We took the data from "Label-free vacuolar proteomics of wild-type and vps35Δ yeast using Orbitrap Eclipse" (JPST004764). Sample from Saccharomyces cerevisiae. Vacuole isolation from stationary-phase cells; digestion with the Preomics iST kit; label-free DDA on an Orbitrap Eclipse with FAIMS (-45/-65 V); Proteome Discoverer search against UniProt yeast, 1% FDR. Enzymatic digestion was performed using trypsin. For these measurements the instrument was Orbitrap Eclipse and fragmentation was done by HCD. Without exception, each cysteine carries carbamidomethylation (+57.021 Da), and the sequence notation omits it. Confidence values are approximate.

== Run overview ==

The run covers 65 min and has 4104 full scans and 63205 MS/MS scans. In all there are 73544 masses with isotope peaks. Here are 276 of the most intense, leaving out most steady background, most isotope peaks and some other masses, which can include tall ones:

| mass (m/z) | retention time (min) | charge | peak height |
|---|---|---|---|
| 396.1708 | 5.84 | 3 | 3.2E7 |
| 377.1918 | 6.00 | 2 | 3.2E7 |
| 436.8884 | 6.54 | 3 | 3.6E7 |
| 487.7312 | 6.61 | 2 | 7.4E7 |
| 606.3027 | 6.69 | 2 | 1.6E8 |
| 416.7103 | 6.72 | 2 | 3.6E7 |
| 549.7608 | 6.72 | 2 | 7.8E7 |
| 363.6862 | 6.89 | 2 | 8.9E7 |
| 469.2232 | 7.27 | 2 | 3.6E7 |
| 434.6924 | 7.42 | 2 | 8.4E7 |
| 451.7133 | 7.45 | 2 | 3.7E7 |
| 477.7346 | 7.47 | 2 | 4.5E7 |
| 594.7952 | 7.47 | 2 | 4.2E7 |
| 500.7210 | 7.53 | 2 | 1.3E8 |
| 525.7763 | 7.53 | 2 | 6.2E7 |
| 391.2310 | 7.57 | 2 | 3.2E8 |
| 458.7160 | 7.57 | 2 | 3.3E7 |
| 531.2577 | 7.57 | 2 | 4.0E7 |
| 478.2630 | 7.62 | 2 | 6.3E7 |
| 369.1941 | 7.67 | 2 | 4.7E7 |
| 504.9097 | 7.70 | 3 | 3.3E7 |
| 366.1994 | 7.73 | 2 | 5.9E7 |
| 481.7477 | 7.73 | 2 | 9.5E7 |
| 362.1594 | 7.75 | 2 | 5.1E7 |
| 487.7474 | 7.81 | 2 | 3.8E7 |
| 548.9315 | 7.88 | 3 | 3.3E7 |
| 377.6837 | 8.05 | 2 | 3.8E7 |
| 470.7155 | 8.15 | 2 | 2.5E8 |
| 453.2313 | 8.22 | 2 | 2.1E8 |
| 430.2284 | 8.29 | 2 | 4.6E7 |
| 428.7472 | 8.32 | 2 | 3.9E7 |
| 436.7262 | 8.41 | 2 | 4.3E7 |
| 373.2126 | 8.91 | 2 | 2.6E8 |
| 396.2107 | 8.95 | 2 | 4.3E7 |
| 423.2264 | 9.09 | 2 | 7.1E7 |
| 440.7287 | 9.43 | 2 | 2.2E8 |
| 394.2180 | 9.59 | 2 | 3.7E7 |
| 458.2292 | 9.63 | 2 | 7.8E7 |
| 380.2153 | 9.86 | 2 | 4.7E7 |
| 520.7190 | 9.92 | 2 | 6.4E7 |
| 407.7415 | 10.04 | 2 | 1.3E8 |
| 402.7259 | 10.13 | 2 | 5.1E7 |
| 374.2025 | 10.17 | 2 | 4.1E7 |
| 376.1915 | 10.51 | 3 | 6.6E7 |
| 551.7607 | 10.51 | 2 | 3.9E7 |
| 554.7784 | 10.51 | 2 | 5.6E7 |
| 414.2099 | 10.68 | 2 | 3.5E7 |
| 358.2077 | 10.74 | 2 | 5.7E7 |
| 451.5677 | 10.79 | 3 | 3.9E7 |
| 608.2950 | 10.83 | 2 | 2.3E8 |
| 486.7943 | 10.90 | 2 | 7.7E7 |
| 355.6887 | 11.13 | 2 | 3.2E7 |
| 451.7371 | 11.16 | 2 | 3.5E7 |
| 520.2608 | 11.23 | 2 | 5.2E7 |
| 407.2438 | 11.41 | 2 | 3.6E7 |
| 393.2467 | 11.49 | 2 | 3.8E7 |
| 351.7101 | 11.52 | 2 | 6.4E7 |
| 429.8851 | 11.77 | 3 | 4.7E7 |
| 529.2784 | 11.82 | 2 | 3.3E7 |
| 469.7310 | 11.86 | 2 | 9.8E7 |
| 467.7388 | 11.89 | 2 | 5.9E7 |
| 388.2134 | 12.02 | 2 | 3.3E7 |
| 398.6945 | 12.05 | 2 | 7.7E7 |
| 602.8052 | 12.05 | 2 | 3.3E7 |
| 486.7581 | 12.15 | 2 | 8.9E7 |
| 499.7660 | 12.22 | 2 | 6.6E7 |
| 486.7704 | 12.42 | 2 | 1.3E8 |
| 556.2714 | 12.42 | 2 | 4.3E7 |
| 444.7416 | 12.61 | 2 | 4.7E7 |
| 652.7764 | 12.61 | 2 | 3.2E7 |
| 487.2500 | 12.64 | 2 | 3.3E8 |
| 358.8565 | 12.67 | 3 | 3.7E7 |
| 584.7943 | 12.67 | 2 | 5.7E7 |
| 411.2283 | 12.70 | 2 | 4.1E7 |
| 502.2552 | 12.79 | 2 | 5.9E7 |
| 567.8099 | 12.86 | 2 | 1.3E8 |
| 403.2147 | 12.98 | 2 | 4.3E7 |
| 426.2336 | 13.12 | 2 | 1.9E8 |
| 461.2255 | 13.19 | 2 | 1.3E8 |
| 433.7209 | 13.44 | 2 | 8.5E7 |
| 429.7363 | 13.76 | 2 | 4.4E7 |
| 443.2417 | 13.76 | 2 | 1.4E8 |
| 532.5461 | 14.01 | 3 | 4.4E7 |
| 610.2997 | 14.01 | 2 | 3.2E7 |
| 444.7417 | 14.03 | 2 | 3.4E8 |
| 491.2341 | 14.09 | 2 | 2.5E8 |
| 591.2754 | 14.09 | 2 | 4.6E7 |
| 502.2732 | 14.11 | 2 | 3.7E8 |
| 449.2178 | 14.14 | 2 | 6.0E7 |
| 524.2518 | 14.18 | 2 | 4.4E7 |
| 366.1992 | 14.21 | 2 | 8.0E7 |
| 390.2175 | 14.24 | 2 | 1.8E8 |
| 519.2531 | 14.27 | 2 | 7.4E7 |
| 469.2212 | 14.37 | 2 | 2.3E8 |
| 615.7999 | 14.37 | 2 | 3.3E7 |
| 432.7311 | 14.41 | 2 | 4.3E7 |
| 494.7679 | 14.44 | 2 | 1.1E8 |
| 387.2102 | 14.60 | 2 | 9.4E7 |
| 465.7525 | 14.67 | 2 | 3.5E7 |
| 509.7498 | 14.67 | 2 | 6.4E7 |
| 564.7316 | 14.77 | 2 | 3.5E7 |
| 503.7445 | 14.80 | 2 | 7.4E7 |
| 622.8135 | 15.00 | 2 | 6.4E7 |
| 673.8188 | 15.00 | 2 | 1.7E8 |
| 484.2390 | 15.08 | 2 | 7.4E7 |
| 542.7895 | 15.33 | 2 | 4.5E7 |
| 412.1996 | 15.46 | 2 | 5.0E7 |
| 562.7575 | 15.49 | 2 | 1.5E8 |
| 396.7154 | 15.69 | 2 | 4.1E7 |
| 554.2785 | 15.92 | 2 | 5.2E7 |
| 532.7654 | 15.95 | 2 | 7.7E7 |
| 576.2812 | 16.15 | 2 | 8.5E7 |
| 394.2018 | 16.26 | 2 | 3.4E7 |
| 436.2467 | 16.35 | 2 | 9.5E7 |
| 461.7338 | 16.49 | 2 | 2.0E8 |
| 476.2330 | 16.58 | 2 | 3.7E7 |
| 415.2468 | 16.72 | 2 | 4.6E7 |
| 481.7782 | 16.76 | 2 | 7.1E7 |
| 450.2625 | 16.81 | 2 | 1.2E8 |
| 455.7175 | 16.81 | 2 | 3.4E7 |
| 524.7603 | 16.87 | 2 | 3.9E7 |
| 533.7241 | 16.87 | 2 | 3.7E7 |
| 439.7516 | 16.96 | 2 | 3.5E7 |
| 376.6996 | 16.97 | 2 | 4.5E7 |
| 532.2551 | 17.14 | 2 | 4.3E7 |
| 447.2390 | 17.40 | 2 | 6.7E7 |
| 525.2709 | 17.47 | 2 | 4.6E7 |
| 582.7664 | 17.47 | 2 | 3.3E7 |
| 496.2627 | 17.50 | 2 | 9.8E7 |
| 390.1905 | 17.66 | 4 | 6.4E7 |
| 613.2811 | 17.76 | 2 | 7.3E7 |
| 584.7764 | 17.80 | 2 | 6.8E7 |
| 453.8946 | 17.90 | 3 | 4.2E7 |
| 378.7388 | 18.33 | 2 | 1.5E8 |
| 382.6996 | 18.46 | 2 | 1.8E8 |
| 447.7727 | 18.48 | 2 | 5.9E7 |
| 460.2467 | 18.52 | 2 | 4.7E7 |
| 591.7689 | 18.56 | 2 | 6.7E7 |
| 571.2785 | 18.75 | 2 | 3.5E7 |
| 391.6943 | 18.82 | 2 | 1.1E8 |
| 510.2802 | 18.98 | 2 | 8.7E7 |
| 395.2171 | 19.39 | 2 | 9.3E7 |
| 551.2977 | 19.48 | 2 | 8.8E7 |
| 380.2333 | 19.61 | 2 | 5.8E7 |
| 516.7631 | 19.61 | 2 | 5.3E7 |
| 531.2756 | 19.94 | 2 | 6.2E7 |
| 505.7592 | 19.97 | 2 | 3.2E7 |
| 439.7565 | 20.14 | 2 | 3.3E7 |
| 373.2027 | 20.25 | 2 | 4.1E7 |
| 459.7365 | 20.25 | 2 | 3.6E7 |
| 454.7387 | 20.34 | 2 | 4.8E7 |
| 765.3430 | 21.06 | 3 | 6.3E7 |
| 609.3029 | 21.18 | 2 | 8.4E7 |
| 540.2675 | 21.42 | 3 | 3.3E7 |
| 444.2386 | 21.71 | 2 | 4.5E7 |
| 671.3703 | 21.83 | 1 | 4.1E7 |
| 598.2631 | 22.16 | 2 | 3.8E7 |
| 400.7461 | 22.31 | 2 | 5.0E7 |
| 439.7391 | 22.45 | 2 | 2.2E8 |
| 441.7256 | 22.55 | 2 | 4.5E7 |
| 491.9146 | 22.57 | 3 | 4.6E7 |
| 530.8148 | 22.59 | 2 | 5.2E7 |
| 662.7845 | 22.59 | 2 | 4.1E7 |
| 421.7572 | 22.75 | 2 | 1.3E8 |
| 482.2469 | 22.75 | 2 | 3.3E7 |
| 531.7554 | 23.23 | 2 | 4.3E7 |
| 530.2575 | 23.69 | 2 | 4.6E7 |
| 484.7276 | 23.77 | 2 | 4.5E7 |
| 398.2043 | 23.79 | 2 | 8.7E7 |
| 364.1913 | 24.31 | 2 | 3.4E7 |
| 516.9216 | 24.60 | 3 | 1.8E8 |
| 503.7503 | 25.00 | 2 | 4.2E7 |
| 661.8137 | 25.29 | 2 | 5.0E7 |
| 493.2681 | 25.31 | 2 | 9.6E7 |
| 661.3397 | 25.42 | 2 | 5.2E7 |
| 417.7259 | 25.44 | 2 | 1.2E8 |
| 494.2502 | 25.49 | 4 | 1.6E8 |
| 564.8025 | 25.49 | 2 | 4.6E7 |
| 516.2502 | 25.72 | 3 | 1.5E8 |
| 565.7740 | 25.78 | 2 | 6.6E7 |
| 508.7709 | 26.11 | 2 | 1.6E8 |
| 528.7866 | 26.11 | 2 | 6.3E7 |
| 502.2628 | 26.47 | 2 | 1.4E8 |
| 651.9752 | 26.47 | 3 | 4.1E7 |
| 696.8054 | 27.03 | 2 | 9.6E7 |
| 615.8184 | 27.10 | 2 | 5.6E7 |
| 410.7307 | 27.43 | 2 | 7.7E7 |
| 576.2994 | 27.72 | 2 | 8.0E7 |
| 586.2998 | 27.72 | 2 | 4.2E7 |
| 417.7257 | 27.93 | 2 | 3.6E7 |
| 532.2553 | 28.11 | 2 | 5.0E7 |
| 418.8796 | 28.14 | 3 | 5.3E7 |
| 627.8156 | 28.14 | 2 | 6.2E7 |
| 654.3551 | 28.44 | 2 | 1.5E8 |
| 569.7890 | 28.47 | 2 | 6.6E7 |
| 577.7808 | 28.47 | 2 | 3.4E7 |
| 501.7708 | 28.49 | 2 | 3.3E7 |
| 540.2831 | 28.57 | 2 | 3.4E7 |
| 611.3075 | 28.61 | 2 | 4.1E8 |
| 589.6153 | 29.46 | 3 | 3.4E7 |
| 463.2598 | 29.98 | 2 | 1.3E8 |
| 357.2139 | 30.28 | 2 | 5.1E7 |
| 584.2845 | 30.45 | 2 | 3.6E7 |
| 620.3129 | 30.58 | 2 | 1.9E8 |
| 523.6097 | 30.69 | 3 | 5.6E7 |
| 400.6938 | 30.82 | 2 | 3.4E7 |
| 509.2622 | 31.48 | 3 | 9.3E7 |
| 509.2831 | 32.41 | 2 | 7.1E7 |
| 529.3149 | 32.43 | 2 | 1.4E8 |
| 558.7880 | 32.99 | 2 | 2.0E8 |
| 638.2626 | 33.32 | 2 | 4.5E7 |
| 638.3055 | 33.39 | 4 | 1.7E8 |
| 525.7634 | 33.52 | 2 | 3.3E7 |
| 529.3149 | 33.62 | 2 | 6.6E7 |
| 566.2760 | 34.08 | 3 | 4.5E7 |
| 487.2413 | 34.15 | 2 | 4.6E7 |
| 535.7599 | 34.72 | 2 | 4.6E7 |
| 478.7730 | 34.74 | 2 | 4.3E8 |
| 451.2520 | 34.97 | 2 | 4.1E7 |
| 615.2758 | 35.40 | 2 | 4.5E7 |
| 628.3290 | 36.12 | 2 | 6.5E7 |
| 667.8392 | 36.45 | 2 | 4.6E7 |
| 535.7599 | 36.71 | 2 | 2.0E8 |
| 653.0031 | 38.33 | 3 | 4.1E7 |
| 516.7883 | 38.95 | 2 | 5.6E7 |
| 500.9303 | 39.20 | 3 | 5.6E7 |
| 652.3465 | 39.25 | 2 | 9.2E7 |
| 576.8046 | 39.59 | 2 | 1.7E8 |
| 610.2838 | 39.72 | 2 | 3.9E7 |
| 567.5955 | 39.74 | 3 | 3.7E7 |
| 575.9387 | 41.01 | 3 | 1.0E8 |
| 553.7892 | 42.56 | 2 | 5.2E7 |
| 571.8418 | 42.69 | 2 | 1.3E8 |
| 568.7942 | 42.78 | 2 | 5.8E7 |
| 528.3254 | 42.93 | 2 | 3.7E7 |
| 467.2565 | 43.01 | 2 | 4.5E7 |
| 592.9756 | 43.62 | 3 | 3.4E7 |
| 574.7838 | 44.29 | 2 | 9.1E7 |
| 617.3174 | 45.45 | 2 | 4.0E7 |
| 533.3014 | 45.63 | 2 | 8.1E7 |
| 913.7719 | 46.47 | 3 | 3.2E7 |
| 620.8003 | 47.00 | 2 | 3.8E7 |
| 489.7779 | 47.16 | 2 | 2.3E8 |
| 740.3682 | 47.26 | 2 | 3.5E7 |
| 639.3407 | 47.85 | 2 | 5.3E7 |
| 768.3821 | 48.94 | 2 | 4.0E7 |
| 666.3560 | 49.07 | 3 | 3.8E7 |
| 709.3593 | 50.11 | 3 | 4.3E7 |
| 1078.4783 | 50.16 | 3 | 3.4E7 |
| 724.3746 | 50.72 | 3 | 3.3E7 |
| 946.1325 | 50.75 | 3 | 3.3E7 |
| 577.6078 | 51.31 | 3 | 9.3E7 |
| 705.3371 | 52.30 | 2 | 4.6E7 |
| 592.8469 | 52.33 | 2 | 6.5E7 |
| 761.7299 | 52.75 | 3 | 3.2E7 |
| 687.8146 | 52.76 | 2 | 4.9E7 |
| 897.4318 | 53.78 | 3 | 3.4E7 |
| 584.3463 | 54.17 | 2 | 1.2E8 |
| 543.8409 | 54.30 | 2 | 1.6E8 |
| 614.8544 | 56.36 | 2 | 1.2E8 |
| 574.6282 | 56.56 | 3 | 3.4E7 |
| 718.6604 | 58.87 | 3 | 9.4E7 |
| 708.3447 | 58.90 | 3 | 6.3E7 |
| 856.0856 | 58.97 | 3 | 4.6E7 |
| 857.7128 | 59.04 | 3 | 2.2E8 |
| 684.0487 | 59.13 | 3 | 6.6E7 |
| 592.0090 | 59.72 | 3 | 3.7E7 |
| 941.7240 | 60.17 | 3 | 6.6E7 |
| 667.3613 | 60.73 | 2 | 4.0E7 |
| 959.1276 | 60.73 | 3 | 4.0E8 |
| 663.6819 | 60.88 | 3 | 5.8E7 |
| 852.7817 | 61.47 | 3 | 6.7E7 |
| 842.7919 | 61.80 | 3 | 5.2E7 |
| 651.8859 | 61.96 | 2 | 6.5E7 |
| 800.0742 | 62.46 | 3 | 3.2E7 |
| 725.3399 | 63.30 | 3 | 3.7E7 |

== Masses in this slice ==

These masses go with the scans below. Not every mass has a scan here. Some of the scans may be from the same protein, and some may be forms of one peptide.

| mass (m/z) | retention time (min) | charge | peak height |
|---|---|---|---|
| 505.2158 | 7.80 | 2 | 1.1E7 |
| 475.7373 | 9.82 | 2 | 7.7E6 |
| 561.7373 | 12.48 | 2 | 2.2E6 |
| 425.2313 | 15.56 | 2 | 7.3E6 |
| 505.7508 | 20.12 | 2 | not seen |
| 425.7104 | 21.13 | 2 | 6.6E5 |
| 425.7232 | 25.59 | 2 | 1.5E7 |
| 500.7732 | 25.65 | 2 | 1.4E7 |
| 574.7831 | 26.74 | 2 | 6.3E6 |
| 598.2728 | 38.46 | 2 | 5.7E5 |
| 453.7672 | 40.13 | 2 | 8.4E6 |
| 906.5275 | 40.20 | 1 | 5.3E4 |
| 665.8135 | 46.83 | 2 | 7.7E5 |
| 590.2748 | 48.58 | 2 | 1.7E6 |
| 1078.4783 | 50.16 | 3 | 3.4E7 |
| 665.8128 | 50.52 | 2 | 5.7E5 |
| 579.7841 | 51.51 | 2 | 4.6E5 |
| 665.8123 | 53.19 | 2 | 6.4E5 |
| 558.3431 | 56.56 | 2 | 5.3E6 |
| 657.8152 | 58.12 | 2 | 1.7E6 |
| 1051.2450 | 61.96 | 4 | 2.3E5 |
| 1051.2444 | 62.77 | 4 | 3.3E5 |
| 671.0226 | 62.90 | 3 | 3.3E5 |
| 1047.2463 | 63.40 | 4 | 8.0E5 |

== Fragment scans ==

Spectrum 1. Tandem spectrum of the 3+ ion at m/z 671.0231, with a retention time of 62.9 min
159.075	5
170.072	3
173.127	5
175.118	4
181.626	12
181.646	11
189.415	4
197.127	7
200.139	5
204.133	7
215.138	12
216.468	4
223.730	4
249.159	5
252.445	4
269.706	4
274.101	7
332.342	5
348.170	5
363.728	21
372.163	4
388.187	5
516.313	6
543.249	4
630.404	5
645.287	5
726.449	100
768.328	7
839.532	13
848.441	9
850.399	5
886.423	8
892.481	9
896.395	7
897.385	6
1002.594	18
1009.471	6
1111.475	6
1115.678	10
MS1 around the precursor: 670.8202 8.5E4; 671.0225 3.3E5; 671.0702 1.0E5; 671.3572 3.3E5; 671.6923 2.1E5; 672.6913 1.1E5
Interpreted peaks: 175.118 (y1) | 516.313 (y4) | 726.449 (y6) | 363.728 (y6++) | 839.532 (y7) | 1002.594 (y8) | 1115.678 (y9) | 159.075 (b2) | 274.101 (b3) | 768.328 (b7) | 1009.471 (b9)
Peptide: SADMTYVQLYIPLEVIR
Assignment confidence: very strong, 99%

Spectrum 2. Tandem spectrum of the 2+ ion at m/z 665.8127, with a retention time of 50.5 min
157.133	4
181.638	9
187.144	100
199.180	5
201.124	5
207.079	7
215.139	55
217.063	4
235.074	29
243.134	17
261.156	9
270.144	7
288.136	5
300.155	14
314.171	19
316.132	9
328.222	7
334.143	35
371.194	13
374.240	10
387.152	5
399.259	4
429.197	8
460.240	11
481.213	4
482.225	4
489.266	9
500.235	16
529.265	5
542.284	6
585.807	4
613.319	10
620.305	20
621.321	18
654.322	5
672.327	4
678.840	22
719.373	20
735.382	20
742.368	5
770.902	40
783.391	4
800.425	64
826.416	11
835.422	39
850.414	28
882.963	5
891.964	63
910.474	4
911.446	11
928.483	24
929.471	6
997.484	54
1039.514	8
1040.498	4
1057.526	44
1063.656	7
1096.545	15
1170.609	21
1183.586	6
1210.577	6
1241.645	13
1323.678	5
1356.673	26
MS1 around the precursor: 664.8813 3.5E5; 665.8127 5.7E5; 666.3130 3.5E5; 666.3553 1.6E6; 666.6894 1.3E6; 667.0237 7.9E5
Interpreted peaks: 261.156 (y2) | 374.240 (y3) | 489.266 (y4) | 620.305 (y5) | 719.373 (y6) | 850.414 (y7) | 997.484 (y8) | 1096.545 (y9) | 1183.586 (y10) | 235.074 (b2) | 334.143 (b3) | 481.213 (b4) | 217.063 (b2-H2O) | 270.144 (b3-CH4SO) | 316.132 (b3-H2O) | 207.079 (a2)
Peptide: M[Oxidation]SVFMVMDLNK
Assignment confidence: very strong, 99%

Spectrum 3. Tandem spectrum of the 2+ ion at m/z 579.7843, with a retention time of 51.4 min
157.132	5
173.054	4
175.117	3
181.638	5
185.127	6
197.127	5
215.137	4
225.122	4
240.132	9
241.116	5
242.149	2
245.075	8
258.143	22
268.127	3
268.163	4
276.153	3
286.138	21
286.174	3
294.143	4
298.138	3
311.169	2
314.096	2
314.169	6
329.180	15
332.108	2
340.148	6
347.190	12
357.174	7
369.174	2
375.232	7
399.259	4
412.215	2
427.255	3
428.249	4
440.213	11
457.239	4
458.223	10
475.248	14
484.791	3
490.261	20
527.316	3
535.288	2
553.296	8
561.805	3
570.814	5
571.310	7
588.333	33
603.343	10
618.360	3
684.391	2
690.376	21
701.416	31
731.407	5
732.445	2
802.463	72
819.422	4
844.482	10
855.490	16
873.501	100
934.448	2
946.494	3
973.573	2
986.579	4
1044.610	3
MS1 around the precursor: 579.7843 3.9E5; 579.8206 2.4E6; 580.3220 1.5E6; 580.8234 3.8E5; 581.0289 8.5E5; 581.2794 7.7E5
Interpreted peaks: 175.117 (y1) | 375.232 (y3) | 490.261 (y4) | 603.343 (y5) | 690.376 (y6) | 819.422 (y7) | 934.448 (y8) | 225.122 (b2) | 340.148 (b3) | 197.127 (a2)
Peptide: [Gln->pyro-Glu]-QLDESLDSLR
Assignment confidence: strong, 90%

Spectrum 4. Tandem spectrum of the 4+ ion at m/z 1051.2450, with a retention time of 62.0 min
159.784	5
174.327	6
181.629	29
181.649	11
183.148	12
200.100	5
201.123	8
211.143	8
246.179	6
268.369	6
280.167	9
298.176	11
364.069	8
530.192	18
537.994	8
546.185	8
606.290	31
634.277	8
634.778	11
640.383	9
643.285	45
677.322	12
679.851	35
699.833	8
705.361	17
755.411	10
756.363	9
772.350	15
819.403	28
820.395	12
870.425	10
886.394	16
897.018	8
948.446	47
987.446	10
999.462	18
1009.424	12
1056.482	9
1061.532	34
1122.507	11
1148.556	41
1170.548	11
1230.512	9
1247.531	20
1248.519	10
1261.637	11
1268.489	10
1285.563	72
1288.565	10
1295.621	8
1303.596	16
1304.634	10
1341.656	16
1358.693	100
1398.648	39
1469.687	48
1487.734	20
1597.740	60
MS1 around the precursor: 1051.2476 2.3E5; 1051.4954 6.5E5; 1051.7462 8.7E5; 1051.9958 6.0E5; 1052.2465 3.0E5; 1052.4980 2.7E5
Interpreted peaks: 246.179 (y2) | 606.290 (y5) | 705.361 (y6) | 819.403 (y7) | 948.446 (y8) | 1061.532 (y9) | 1148.556 (y10) | 1261.637 (y11) | 1358.693 (y12) | 679.851 (y12++) | 1487.734 (y13) | 640.383 (b5) | 755.411 (b6) | 870.425 (b7) | 999.462 (b8) | 1056.482 (b9) | 1170.548 (b10) | 1285.563 (b11) | 643.285 (b11++) | 1398.648 (b12) | 699.833 (b12++) | 1469.687 (b13) | 1597.740 (b14) | 1341.656 (y12-NH3) | 634.277 (b11-H2O++) | 634.778 (b11-NH3++) | 183.148 (PL-CO internal) | 200.100 (AQ internal) | 201.123 (LS internal) | 211.143 (PL internal) | 298.176 (PLS internal) | 546.185 (PDM[Oxidation]AD internal)
Peptide: YILHIDDEGNDIAQPDM[Oxidation]ADLINTMEPLSLENVNDMVK
Assignment confidence: weak, 55%
Could also be: YILHIDDEGNDIAQPDMADLINTM[Oxidation]EPLSLENVNDMVK (weak, 40%)
Same sequence; the site is what is uncertain.

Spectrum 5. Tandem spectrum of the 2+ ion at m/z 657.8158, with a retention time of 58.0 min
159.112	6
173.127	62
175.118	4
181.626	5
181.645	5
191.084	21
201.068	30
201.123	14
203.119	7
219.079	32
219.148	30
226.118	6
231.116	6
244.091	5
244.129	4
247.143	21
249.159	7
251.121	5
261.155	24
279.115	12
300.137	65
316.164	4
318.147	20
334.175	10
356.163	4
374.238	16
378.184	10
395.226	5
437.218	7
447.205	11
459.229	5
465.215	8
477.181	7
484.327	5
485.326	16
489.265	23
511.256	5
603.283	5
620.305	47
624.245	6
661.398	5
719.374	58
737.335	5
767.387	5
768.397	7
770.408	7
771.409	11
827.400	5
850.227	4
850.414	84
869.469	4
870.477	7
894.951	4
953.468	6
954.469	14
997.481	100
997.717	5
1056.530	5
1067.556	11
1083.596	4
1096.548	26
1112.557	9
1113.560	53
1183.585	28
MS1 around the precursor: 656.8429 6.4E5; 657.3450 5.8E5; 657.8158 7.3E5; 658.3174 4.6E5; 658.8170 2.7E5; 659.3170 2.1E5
Relative to scan 2, the neutral mass is about 15.99 Da lighter. The peaks in common include scan 2's y3, y4, y5, y6, y7, y8, y9 and y10. Moved by the same mass: scan 2's b2 to 219.079, b3 to 318.147, b4 to 465.215.
Interpreted peaks: 261.155 (y2) | 374.238 (y3) | 489.265 (y4) | 620.305 (y5) | 719.374 (y6) | 850.414 (y7) | 997.481 (y8) | 1096.548 (y9) | 1183.585 (y10) | 219.079 (b2) | 318.147 (b3) | 465.215 (b4) | 244.129 (y2-NH3) | 603.283 (y5-NH3) | 201.068 (b2-H2O) | 300.137 (b3-H2O) | 447.205 (b4-H2O) | 191.084 (a2) | 437.218 (a4) | 203.119 (MV-CO internal) | 219.148 (VF-CO internal) | 231.116 (MV internal) | 247.143 (VF internal) | 251.121 (FM-CO internal) | 279.115 (FM internal) | 316.164 (SVF-H2O internal) | 334.175 (SVF internal) | 378.184 (VFM internal) | 459.229 (VMDL internal) | 477.181 (MVMD internal)
Peptide: MSVFMVMDLNK
Assignment confidence: very strong, 99%

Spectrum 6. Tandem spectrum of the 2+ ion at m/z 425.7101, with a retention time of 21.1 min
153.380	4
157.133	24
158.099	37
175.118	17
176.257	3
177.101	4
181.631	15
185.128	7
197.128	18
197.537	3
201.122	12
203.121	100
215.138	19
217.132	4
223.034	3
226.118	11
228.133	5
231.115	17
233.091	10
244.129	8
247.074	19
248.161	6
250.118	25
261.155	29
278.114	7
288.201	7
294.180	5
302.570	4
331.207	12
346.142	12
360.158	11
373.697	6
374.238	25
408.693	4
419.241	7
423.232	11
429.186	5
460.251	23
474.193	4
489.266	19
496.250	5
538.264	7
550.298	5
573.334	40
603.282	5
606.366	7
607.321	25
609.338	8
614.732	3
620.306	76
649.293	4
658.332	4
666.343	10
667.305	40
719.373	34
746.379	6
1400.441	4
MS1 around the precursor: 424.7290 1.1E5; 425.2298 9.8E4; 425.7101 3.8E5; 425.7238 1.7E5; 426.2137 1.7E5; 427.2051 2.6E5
Compared with scan 5, this peptide measures about 464.21 Da lighter. The peaks in common include scan 5's y2, y3, y4, y5 and y6.
Interpreted peaks: 261.155 (y2) | 374.238 (y3) | 489.266 (y4) | 620.306 (y5) | 719.373 (y6) | 231.115 (b2) | 244.129 (y2-NH3) | 603.282 (y5-NH3) | 203.121 (a2) | 346.142 (VMD internal) | 360.158 (MDL internal)
Peptide: MVMDLNK
Assignment confidence: very strong, 99%

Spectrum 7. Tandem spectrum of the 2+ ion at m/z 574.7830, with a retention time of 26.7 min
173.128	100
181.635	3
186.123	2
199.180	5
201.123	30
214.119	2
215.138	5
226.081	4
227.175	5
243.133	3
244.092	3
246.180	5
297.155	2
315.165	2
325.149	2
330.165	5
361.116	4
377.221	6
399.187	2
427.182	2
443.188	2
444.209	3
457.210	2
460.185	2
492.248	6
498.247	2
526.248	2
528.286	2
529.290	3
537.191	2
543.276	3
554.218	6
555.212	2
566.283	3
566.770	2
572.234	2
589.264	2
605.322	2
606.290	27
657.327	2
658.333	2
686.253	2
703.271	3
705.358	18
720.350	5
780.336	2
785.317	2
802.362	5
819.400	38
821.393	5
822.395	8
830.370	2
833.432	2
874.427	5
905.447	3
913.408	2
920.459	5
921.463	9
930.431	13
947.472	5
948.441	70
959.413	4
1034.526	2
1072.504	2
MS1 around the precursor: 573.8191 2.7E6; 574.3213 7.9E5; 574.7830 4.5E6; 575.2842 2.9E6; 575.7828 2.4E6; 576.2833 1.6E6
Interpreted peaks: 246.180 (y2) | 377.221 (y3) | 492.248 (y4) | 606.290 (y5) | 705.358 (y6) | 819.400 (y7) | 948.441 (y8) | 201.123 (b2) | 330.165 (b3) | 444.209 (b4) | 543.276 (b5) | 589.264 (y5-NH3) | 930.431 (y8-H2O) | 427.182 (b4-NH3) | 526.248 (b5-NH3) | 173.128 (a2) | 186.123 (NV-CO internal) | 214.119 (NV internal) | 215.138 (LE-CO internal) | 226.081 (EN-H2O internal) | 243.133 (LE internal) | 244.092 (EN internal) | 361.116 (NDM internal) | 443.188 (NVND internal) | 460.185 (VNDM internal)
Peptide: SLENVNDMVK
Assignment confidence: very strong, 99%

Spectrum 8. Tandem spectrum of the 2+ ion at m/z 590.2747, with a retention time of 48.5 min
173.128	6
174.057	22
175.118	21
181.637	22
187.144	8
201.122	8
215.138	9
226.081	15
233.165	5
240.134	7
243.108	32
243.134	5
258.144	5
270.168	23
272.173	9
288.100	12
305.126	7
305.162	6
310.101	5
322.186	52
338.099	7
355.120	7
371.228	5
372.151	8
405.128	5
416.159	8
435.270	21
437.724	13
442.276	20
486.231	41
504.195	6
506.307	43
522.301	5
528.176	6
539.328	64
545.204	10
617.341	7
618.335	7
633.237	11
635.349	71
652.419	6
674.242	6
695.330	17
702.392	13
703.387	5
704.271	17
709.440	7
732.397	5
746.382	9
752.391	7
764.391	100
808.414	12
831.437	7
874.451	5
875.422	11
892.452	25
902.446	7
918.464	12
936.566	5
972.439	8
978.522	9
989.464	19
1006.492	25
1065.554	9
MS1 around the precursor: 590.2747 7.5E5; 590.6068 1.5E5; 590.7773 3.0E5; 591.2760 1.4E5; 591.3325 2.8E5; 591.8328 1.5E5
Interpreted peaks: 175.118 (y1) | 322.186 (y2) | 435.270 (y3) | 506.307 (y4) | 635.349 (y5) | 764.391 (y6) | 892.452 (y7) | 1006.492 (y8) | 174.057 (b1) | 288.100 (b2) | 416.159 (b3) | 545.204 (b4) | 674.242 (b5) | 305.162 (y2-NH3) | 617.341 (y5-H2O) | 746.382 (y6-H2O) | 875.422 (y7-NH3) | 437.724 (y7-H2O++) | 989.464 (y8-NH3) | 528.176 (b4-NH3) | 243.108 (NQ internal) | 372.151 (NQE internal)
Peptide: [Acetyl]-MNQEEAIFR
Assignment confidence: very strong, 99%

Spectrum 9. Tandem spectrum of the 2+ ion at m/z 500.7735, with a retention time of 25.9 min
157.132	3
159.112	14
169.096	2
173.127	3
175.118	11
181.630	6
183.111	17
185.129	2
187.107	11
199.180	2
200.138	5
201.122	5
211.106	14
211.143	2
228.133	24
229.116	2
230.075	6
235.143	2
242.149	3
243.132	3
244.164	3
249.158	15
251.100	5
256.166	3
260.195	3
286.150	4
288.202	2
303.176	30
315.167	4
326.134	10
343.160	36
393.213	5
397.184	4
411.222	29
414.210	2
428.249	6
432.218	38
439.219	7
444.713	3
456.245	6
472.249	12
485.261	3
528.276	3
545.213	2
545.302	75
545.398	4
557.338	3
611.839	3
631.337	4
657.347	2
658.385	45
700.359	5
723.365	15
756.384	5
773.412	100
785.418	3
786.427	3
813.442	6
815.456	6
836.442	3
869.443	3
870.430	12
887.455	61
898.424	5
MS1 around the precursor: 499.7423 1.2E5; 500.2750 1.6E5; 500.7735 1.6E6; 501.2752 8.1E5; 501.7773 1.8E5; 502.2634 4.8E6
Interpreted peaks: 175.118 (y1) | 303.176 (y2) | 432.218 (y3) | 545.302 (y4) | 658.385 (y5) | 773.412 (y6) | 887.455 (y7) | 228.133 (b2) | 343.160 (b3) | 456.245 (b4) | 286.150 (y2-NH3) | 414.210 (y3-H2O) | 528.276 (y4-NH3) | 756.384 (y6-NH3) | 869.443 (y7-H2O) | 870.430 (y7-NH3) | 211.106 (b2-NH3) | 326.134 (b3-NH3) | 439.219 (b4-NH3) | 200.138 (a2) | 315.167 (a3) | 428.249 (a4) | 201.122 (DL-CO internal) | 229.116 (DL internal) | 230.075 (ND internal) | 243.132 (LE internal)
Peptide: LNDLLEQR
Assignment confidence: very strong, 99%

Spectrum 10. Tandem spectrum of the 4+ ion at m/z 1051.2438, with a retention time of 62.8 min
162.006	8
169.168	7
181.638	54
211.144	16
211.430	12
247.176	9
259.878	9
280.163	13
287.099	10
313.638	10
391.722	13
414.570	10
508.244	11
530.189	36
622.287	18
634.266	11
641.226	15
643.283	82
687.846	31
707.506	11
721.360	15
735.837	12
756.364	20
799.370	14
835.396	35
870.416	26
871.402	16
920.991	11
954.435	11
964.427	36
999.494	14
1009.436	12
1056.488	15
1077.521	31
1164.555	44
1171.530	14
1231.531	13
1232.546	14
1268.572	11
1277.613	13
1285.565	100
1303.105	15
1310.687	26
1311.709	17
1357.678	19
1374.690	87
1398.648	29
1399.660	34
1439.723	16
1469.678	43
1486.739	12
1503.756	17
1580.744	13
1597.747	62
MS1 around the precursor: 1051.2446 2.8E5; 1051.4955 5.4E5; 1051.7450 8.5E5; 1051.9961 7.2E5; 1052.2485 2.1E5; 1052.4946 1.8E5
Interpreted peaks: 508.244 (y4) | 622.287 (y5) | 721.360 (y6) | 835.396 (y7) | 964.427 (y8) | 1077.521 (y9) | 1164.555 (y10) | 1374.690 (y12) | 687.846 (y12++) | 1503.756 (y13) | 1303.105 (y23++) | 999.494 (b8) | 1056.488 (b9) | 1285.565 (b11) | 643.283 (b11++) | 1398.648 (b12) | 1469.678 (b13) | 1597.747 (b14) | 799.370 (b14++) | 1310.687 (y12-CH4SO) | 1357.678 (y12-NH3) | 1486.739 (y13-NH3) | 1580.744 (b14-NH3) | 211.144 (PL internal) | 287.099 (GND internal) | 530.189 (PDMAD internal) | 1399.660 (b12 isotope)
Peptide: YILHIDDEGNDIAQPDMADLINTMEPLSLENVNDM[Oxidation]VK
Assignment confidence: strong, 90%

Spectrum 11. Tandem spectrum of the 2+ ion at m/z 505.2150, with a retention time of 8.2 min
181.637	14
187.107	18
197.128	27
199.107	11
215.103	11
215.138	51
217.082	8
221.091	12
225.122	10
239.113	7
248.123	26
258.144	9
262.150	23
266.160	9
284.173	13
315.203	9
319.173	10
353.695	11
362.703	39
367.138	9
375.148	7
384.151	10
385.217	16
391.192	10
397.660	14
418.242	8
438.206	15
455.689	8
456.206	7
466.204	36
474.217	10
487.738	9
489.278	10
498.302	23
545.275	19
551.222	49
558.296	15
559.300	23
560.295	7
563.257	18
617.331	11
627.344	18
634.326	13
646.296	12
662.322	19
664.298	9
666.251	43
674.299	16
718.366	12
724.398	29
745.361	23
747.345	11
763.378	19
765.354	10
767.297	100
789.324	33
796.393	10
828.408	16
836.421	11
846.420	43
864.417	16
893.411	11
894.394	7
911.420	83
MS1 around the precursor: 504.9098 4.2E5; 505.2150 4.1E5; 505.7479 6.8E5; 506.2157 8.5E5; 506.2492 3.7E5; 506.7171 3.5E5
Interpreted peaks: 262.150 (y2) | 391.192 (y3) | 551.222 (y4) | 666.251 (y5) | 767.297 (y6) | 384.151 (y6++) | 375.148 (y6-H2O++) | 225.122 (b2-H2O) | 215.138 (a2)
Peptide: EITDCESR
Assignment confidence: very strong, 99%

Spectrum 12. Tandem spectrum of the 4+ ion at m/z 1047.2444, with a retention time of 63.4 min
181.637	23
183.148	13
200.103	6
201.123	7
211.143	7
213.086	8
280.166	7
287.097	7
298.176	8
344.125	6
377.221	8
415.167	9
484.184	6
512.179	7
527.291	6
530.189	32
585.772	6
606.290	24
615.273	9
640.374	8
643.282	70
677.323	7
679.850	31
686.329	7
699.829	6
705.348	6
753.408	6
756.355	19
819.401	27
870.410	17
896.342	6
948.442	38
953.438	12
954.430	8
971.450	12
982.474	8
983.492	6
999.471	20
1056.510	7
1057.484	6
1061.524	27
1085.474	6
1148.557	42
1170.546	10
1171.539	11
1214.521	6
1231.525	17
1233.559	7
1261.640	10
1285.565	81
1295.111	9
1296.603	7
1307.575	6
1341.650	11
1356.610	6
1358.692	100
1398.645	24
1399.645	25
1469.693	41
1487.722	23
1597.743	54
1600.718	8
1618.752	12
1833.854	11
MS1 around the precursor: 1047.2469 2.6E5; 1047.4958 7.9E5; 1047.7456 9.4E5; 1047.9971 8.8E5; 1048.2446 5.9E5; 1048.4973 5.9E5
Compared with scan 10, the neutral mass is about 16.00 Da lighter. The peaks in common include scan 10's b8, b9, b11, b11++, b12, b13 and b14. Shifted by that mass: that scan's y5 to 606.290, y6 to 705.348, y7 to 819.401, y8 to 948.442, y9 to 1061.524.
Interpreted peaks: 377.221 (y3) | 606.290 (y5) | 705.348 (y6) | 819.401 (y7) | 948.442 (y8) | 1061.524 (y9) | 1148.557 (y10) | 1261.640 (y11) | 1358.692 (y12) | 679.850 (y12++) | 1487.722 (y13) | 1833.854 (y16) | 1295.111 (y23++) | 1341.650 (y36+++) | 527.291 (b4) | 640.374 (b5) | 999.471 (b8) | 1056.510 (b9) | 1170.546 (b10) | 585.772 (b10++) | 1285.565 (b11) | 643.282 (b11++) | 1398.645 (b12) | 699.829 (b12++) | 1469.693 (b13) | 1597.743 (b14) | 183.148 (PL-CO internal) | 200.103 (AQ internal) | 201.123 (LS internal) | 211.143 (PL internal) | 213.086 (PD internal) | 280.166 (PLS-H2O internal) | 287.097 (GND internal) | 298.176 (PLS internal) | 344.125 (PDM internal) | 530.189 (PDMAD internal) | 1399.645 (b12 isotope)
Peptide: YILHIDDEGNDIAQPDMADLINTMEPLSLENVNDMVK
Assignment confidence: very strong, 99%

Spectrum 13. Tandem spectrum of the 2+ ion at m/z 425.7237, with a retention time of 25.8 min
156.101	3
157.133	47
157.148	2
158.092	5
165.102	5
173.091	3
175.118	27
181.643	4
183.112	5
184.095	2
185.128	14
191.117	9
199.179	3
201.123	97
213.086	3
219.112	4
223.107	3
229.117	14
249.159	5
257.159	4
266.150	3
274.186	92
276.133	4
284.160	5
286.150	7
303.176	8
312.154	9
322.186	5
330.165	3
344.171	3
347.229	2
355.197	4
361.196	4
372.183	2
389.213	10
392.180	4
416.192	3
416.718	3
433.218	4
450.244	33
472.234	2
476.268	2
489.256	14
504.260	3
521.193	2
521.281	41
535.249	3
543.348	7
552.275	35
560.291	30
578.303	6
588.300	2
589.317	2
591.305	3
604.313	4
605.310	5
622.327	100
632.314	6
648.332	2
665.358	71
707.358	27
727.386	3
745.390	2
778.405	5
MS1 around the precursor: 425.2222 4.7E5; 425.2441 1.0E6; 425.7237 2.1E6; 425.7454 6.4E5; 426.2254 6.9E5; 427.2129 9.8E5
Interpreted peaks: 175.118 (y1) | 303.176 (y2) | 450.244 (y3) | 521.281 (y4) | 622.327 (y5) | 229.117 (b2) | 330.165 (b3) | 158.092 (y1-NH3) | 286.150 (y2-NH3) | 433.218 (y3-NH3) | 504.260 (y4-NH3) | 604.313 (y5-H2O) | 312.154 (b3-H2O) | 201.123 (a2) | 416.718 (parent-H2O++) | 173.091 (TA internal) | 191.117 (AF-CO internal) | 219.112 (AF internal) | 276.133 (FQ internal)
Peptide: DLTAFQR
Assignment confidence: very strong, 99%

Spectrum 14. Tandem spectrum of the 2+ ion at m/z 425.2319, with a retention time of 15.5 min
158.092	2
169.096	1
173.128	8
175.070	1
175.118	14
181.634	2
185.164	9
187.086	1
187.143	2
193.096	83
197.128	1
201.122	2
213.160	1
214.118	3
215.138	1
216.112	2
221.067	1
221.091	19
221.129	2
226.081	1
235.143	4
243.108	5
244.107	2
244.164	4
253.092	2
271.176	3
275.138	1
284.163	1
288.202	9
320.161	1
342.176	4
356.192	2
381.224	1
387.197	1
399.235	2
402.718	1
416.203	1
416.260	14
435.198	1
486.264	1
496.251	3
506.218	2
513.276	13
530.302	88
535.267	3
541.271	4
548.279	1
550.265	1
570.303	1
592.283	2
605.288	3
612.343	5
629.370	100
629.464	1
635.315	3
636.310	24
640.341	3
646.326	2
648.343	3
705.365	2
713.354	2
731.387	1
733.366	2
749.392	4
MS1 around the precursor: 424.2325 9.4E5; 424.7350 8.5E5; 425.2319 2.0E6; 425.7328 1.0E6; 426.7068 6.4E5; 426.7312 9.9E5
Interpreted peaks: 175.118 (y1) | 288.202 (y2) | 416.260 (y3) | 530.302 (y4) | 629.370 (y5) | 221.091 (b2) | 320.161 (b3) | 158.092 (y1-NH3) | 271.176 (y2-NH3) | 399.235 (y3-NH3) | 513.276 (y4-NH3) | 612.343 (y5-NH3) | 193.096 (a2) | 214.118 (VN internal) | 243.108 (NQ internal) | 342.176 (VNQ internal) | 356.192 (NQL internal)
Peptide: GYVNQLR
Assignment confidence: very strong, 99%

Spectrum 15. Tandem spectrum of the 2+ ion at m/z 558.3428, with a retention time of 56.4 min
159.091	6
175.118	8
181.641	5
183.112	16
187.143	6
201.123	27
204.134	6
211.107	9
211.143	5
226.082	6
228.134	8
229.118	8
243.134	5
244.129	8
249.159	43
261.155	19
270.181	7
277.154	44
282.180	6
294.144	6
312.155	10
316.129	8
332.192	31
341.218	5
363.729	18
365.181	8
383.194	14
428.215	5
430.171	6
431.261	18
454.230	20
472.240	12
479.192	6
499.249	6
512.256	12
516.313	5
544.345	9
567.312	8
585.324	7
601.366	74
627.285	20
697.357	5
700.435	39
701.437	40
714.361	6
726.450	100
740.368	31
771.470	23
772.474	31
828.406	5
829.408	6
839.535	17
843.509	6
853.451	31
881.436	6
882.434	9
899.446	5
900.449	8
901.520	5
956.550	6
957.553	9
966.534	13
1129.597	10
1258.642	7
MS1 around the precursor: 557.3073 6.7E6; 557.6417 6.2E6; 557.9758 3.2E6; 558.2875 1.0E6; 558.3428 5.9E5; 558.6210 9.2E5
Against scan 1, this peptide measures about 895.38 Da lighter. Shared peaks include that scan's y1, y4, y6, y6++ and y7.
Interpreted peaks: 175.118 (y1) | 516.313 (y4) | 726.450 (y6) | 363.729 (y6++) | 839.535 (y7) | 277.154 (b2) | 249.159 (a2)
Peptide: LYIPLEVIR
Assignment confidence: strong, 95%

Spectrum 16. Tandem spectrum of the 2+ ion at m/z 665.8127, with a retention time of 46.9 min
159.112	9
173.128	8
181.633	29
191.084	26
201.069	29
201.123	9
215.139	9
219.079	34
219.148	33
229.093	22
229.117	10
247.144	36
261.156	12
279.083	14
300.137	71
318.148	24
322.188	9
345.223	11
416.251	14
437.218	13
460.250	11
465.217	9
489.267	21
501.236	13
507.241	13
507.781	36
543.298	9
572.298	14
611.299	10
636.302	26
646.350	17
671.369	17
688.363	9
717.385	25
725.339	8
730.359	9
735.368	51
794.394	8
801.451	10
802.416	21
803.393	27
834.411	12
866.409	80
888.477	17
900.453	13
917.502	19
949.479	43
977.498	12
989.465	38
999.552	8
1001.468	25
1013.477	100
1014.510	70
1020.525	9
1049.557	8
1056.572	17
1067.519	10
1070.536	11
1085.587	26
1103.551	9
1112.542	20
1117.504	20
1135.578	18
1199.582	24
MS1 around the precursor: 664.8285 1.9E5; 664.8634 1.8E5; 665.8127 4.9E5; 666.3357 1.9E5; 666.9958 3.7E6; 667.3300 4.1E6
Relative to scan 5, the neutral mass is about 15.99 Da heavier. Shared peaks include that scan's b2, b3, b4, y2 and y4. Moved by the same mass: that scan's y5 to 636.302, y6 to 735.368, y7 to 866.409, y8 to 1013.477, y9 to 1112.542.
Interpreted peaks: 261.156 (y2) | 489.267 (y4) | 636.302 (y5) | 735.368 (y6) | 866.409 (y7) | 1013.477 (y8) | 507.241 (y8++) | 1112.542 (y9) | 1199.582 (y10) | 219.079 (b2) | 318.148 (b3) | 465.217 (b4) | 572.298 (y5-CH4SO) | 671.369 (y6-CH4SO) | 802.416 (y7-CH4SO) | 949.479 (y8-CH4SO) | 1135.578 (y10-CH4SO) | 201.069 (b2-H2O) | 300.137 (b3-H2O) | 191.084 (a2) | 437.218 (a4)
Peptide: MSVFMVM[Oxidation]DLNK
Assignment confidence: very strong, 99%

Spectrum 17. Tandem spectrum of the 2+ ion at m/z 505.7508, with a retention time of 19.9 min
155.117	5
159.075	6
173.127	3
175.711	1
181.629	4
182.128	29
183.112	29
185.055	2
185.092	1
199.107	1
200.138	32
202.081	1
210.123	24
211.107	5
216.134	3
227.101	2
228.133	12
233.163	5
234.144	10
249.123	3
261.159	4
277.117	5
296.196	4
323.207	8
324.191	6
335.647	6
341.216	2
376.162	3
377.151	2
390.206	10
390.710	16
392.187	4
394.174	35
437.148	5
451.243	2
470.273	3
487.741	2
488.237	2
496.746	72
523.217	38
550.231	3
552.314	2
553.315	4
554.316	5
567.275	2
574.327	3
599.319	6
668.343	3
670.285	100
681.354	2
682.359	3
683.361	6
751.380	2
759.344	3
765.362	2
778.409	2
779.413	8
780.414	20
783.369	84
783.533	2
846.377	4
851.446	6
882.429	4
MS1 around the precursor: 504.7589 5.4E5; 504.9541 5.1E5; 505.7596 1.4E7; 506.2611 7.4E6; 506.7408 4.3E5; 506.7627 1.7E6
Interpreted peaks: 234.144 (y2) | 394.174 (y3) | 523.217 (y4) | 670.285 (y5) | 335.647 (y5++) | 783.369 (y6) | 392.187 (y6++) | 882.429 (y7) | 228.133 (b2) | 341.216 (b3) | 216.134 (y2-H2O) | 376.162 (y3-H2O) | 377.151 (y3-NH3) | 765.362 (y6-H2O) | 210.123 (b2-H2O) | 211.107 (b2-NH3) | 323.207 (b3-H2O) | 324.191 (b3-NH3) | 470.273 (b4-H2O) | 599.319 (b5-H2O) | 759.344 (b6-H2O) | 846.377 (b7-H2O) | 200.138 (a2) | 496.746 (parent-H2O++) | 233.163 (IF-CO internal) | 249.123 (FE-CO internal) | 261.159 (IF internal) | 277.117 (FE internal) | 437.148 (FEC internal) | 550.231 (IFEC internal)
Peptide: QVIFECSK
Assignment confidence: very strong, 99%

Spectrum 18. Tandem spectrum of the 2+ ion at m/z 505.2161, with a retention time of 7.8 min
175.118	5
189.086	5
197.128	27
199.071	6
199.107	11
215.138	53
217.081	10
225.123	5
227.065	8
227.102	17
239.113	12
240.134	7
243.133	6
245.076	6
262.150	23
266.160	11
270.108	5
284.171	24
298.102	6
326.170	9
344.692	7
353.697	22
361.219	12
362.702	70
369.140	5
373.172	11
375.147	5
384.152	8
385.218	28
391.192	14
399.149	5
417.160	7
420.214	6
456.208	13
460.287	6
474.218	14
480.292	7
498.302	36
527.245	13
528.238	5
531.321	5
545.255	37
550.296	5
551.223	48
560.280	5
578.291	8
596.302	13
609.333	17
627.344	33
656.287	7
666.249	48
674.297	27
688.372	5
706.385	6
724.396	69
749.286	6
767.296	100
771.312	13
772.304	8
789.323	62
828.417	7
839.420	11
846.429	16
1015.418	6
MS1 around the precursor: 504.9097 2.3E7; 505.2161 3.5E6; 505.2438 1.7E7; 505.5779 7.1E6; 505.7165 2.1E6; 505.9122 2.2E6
Same precursor as scan 11 and at about the same time. Recurring here: scan 11's y2, y3, y4, y5, y6 and y6++.
Interpreted peaks: 175.118 (y1) | 262.150 (y2) | 391.192 (y3) | 551.223 (y4) | 666.249 (y5) | 767.296 (y6) | 384.152 (y6++) | 243.133 (b2) | 749.286 (y6-H2O) | 375.147 (y6-H2O++) | 225.123 (b2-H2O) | 326.170 (b3-H2O) | 215.138 (a2)
Peptide: EITDCESR
Assignment confidence: very strong, 99%

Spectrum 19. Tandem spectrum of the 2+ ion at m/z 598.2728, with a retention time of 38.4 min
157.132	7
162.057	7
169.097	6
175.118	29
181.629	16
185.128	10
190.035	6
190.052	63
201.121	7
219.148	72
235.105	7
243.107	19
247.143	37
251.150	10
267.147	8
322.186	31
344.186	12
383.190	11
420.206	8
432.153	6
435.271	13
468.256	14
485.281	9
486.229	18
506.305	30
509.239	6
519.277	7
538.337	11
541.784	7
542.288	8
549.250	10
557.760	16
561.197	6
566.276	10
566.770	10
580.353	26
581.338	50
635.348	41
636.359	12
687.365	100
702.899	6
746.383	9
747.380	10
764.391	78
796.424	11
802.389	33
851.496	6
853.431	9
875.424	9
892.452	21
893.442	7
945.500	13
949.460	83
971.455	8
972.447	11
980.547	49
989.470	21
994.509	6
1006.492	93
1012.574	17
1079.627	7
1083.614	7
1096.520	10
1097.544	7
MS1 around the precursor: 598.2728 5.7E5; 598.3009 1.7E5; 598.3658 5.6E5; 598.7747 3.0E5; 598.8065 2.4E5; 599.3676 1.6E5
Compared with scan 8, this peptide measures about 16.00 Da heavier. Recurring here: scan 8's y1, y2, y3, y4, y5, y6, y7 and y8. Shifted by that mass: that scan's b1 to 190.052, b3 to 432.153, b4 to 561.197.
Interpreted peaks: 175.118 (y1) | 322.186 (y2) | 435.271 (y3) | 506.305 (y4) | 635.348 (y5) | 764.391 (y6) | 892.452 (y7) | 1006.492 (y8) | 190.052 (b1) | 432.153 (b3) | 561.197 (b4) | 746.383 (y6-H2O) | 875.424 (y7-NH3) | 989.470 (y8-NH3) | 162.057 (a1) | 566.276 (parent-CH4SO++)
Peptide: [Acetyl]-M[Oxidation]NQEEAIFR
Assignment confidence: very strong, 99%

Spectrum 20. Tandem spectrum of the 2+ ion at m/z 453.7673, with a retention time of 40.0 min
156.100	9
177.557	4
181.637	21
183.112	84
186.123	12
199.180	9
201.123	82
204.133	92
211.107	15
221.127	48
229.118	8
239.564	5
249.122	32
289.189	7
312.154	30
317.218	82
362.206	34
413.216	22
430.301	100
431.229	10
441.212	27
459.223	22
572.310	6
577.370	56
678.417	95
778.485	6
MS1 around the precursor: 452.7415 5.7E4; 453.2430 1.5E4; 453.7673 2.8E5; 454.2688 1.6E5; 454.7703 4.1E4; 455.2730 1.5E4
Interpreted peaks: 204.133 (y2) | 317.218 (y3) | 430.301 (y4) | 577.370 (y5) | 289.189 (y5++) | 678.417 (y6) | 229.118 (b2) | 186.123 (y2-H2O) | 211.107 (b2-H2O) | 312.154 (b3-H2O) | 459.223 (b4-H2O) | 572.310 (b5-H2O) | 201.123 (a2) | 221.127 (TF-CO internal) | 249.122 (TF internal) | 362.206 (TFL internal)
Peptide: EVTFLLGK
Assignment confidence: very strong, 99%

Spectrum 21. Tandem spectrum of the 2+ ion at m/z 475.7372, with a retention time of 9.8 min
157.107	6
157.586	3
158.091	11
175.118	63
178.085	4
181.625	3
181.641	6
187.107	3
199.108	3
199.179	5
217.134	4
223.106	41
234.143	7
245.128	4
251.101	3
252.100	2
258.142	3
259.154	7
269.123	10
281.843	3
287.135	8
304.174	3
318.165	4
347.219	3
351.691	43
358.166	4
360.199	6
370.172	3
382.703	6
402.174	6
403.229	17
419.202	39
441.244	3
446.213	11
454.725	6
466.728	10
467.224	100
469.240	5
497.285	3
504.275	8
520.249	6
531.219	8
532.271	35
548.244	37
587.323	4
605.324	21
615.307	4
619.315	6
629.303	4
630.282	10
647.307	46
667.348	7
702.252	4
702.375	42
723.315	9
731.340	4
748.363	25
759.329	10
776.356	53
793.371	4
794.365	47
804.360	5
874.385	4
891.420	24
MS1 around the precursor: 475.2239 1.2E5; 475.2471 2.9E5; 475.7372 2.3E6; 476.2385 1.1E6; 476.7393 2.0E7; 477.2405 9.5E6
Interpreted peaks: 175.118 (y1) | 403.229 (y3) | 532.271 (y4) | 794.365 (y6) | 304.174 (b2) | 419.202 (b3) | 548.244 (b4) | 647.307 (b5) | 776.356 (b6) | 157.107 (y1-H2O) | 158.091 (y1-NH3) | 287.135 (y2-NH3) | 402.174 (b3-NH3) | 531.219 (b4-NH3) | 629.303 (b5-H2O) | 630.282 (b5-NH3) | 759.329 (b6-NH3) | 520.249 (a4) | 619.315 (a5) | 748.363 (a6) | 466.728 (parent-H2O++) | 467.224 (parent-NH3++)
Peptide: RFDEVER
Assignment confidence: very strong, 99%

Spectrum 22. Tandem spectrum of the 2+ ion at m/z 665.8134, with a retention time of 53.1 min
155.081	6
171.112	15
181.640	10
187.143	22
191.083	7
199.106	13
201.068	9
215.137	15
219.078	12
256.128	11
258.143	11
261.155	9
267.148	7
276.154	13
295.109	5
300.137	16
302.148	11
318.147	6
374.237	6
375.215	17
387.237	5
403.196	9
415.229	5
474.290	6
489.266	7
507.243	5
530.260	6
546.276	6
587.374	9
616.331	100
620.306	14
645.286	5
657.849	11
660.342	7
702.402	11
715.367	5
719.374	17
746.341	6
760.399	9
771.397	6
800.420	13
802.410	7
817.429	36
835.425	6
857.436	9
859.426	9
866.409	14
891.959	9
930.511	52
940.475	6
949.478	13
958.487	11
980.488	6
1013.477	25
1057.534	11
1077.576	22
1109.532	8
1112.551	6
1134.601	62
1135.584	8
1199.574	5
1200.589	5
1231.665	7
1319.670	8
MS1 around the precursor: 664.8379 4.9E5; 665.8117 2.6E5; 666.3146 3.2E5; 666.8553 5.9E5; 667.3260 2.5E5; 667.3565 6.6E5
The same precursor as scan 2, but 3 min later. A modification may sit on another residue here, which would move the fragments between the two sites. Recurring here: that scan's y2, y3, y4, y5 and y6.
Interpreted peaks: 261.155 (y2) | 374.237 (y3) | 489.266 (y4) | 620.306 (y5) | 719.374 (y6) | 866.409 (y7) | 1013.477 (y8) | 507.243 (y8++) | 1112.551 (y9) | 1199.574 (y10) | 219.078 (b2) | 318.147 (b3) | 802.410 (y7-CH4SO) | 949.478 (y8-CH4SO) | 1135.584 (y10-CH4SO) | 201.068 (b2-H2O) | 300.137 (b3-H2O) | 191.083 (a2)
Peptide: MSVFM[Oxidation]VMDLNK
Assignment confidence: very strong, 99%

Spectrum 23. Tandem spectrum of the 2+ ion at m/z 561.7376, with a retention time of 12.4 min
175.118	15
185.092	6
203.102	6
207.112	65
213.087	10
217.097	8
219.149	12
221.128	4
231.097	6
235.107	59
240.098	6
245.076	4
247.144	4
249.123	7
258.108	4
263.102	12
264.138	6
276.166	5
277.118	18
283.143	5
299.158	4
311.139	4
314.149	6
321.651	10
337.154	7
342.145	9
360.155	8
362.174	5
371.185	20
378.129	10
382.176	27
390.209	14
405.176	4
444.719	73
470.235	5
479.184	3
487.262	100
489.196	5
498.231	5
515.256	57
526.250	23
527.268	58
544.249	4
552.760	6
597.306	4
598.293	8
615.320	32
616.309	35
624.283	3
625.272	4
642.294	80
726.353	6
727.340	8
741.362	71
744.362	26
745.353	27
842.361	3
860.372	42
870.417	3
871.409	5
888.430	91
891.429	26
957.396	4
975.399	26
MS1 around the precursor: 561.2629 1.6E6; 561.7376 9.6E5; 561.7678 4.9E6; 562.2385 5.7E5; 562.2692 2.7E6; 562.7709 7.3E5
Interpreted peaks: 175.118 (y1) | 515.256 (y4) | 616.309 (y5) | 745.353 (y6) | 860.372 (y7) | 975.399 (y8) | 263.102 (b2) | 378.129 (b3) | 498.231 (y4-NH3) | 598.293 (y5-H2O) | 727.340 (y6-H2O) | 842.361 (y7-H2O) | 957.396 (y8-H2O) | 235.107 (a2)
Peptide: FDDETPQDR
Assignment confidence: very strong, 99%

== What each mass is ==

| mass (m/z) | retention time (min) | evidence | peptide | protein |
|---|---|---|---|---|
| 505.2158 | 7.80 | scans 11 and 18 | EITDCESR | STV1 |
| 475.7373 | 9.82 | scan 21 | RFDEVER | STV1 |
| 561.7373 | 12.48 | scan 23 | FDDETPQDR | STV1 |
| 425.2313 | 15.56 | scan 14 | GYVNQLR | STV1 |
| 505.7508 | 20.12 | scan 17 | QVIFECSK | STV1 |
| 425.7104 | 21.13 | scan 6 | MVMDLNK | STV1 |
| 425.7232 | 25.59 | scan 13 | DLTAFQR | STV1 |
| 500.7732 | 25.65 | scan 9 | LNDLLEQR | STV1 |
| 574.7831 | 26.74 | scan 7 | SLENVNDMVK | STV1 |
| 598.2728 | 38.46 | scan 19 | [Acetyl]-M[Oxidation]NQEEAIFR | STV1 |
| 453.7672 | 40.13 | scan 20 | EVTFLLGK | STV1 |
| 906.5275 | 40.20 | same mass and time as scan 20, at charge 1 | EVTFLLGK | STV1 |
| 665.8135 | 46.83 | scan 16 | MSVFMVM[Oxidation]DLNK | STV1 |
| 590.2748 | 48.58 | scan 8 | [Acetyl]-MNQEEAIFR | STV1 |
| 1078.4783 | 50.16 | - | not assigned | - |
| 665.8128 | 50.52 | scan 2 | M[Oxidation]SVFMVMDLNK | STV1 |
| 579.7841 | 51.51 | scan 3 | [Gln->pyro-Glu]-QLDESLDSLR | STV1 |
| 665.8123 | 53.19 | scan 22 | MSVFM[Oxidation]VMDLNK | STV1 |
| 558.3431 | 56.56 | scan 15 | LYIPLEVIR | STV1 |
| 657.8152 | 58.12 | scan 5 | MSVFMVMDLNK | STV1 |
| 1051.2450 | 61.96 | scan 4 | YILHIDDEGNDIAQPDM[Oxidation]ADLINTMEPLSLENVNDMVK (site uncertain) | STV1 |
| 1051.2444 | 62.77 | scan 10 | YILHIDDEGNDIAQPDMADLINTMEPLSLENVNDM[Oxidation]VK | STV1 |
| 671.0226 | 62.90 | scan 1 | SADMTYVQLYIPLEVIR | STV1 |
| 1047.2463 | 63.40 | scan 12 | YILHIDDEGNDIAQPDMADLINTMEPLSLENVNDMVK | STV1 |

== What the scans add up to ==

- Scans 1, 2, 3, 4, 5, 6, 7, 8, 9, 10, 11, 12, 13, 14, 15, 16, 17, 18, 19, 20, 21, 22 and 23: 16 peptides of V-type proton ATPase subunit a, Golgi isoform (STV1, P37296). These scans cover residues 1-66, 85-129, 132-141, 144-159 and 203-211 of its 890 residues.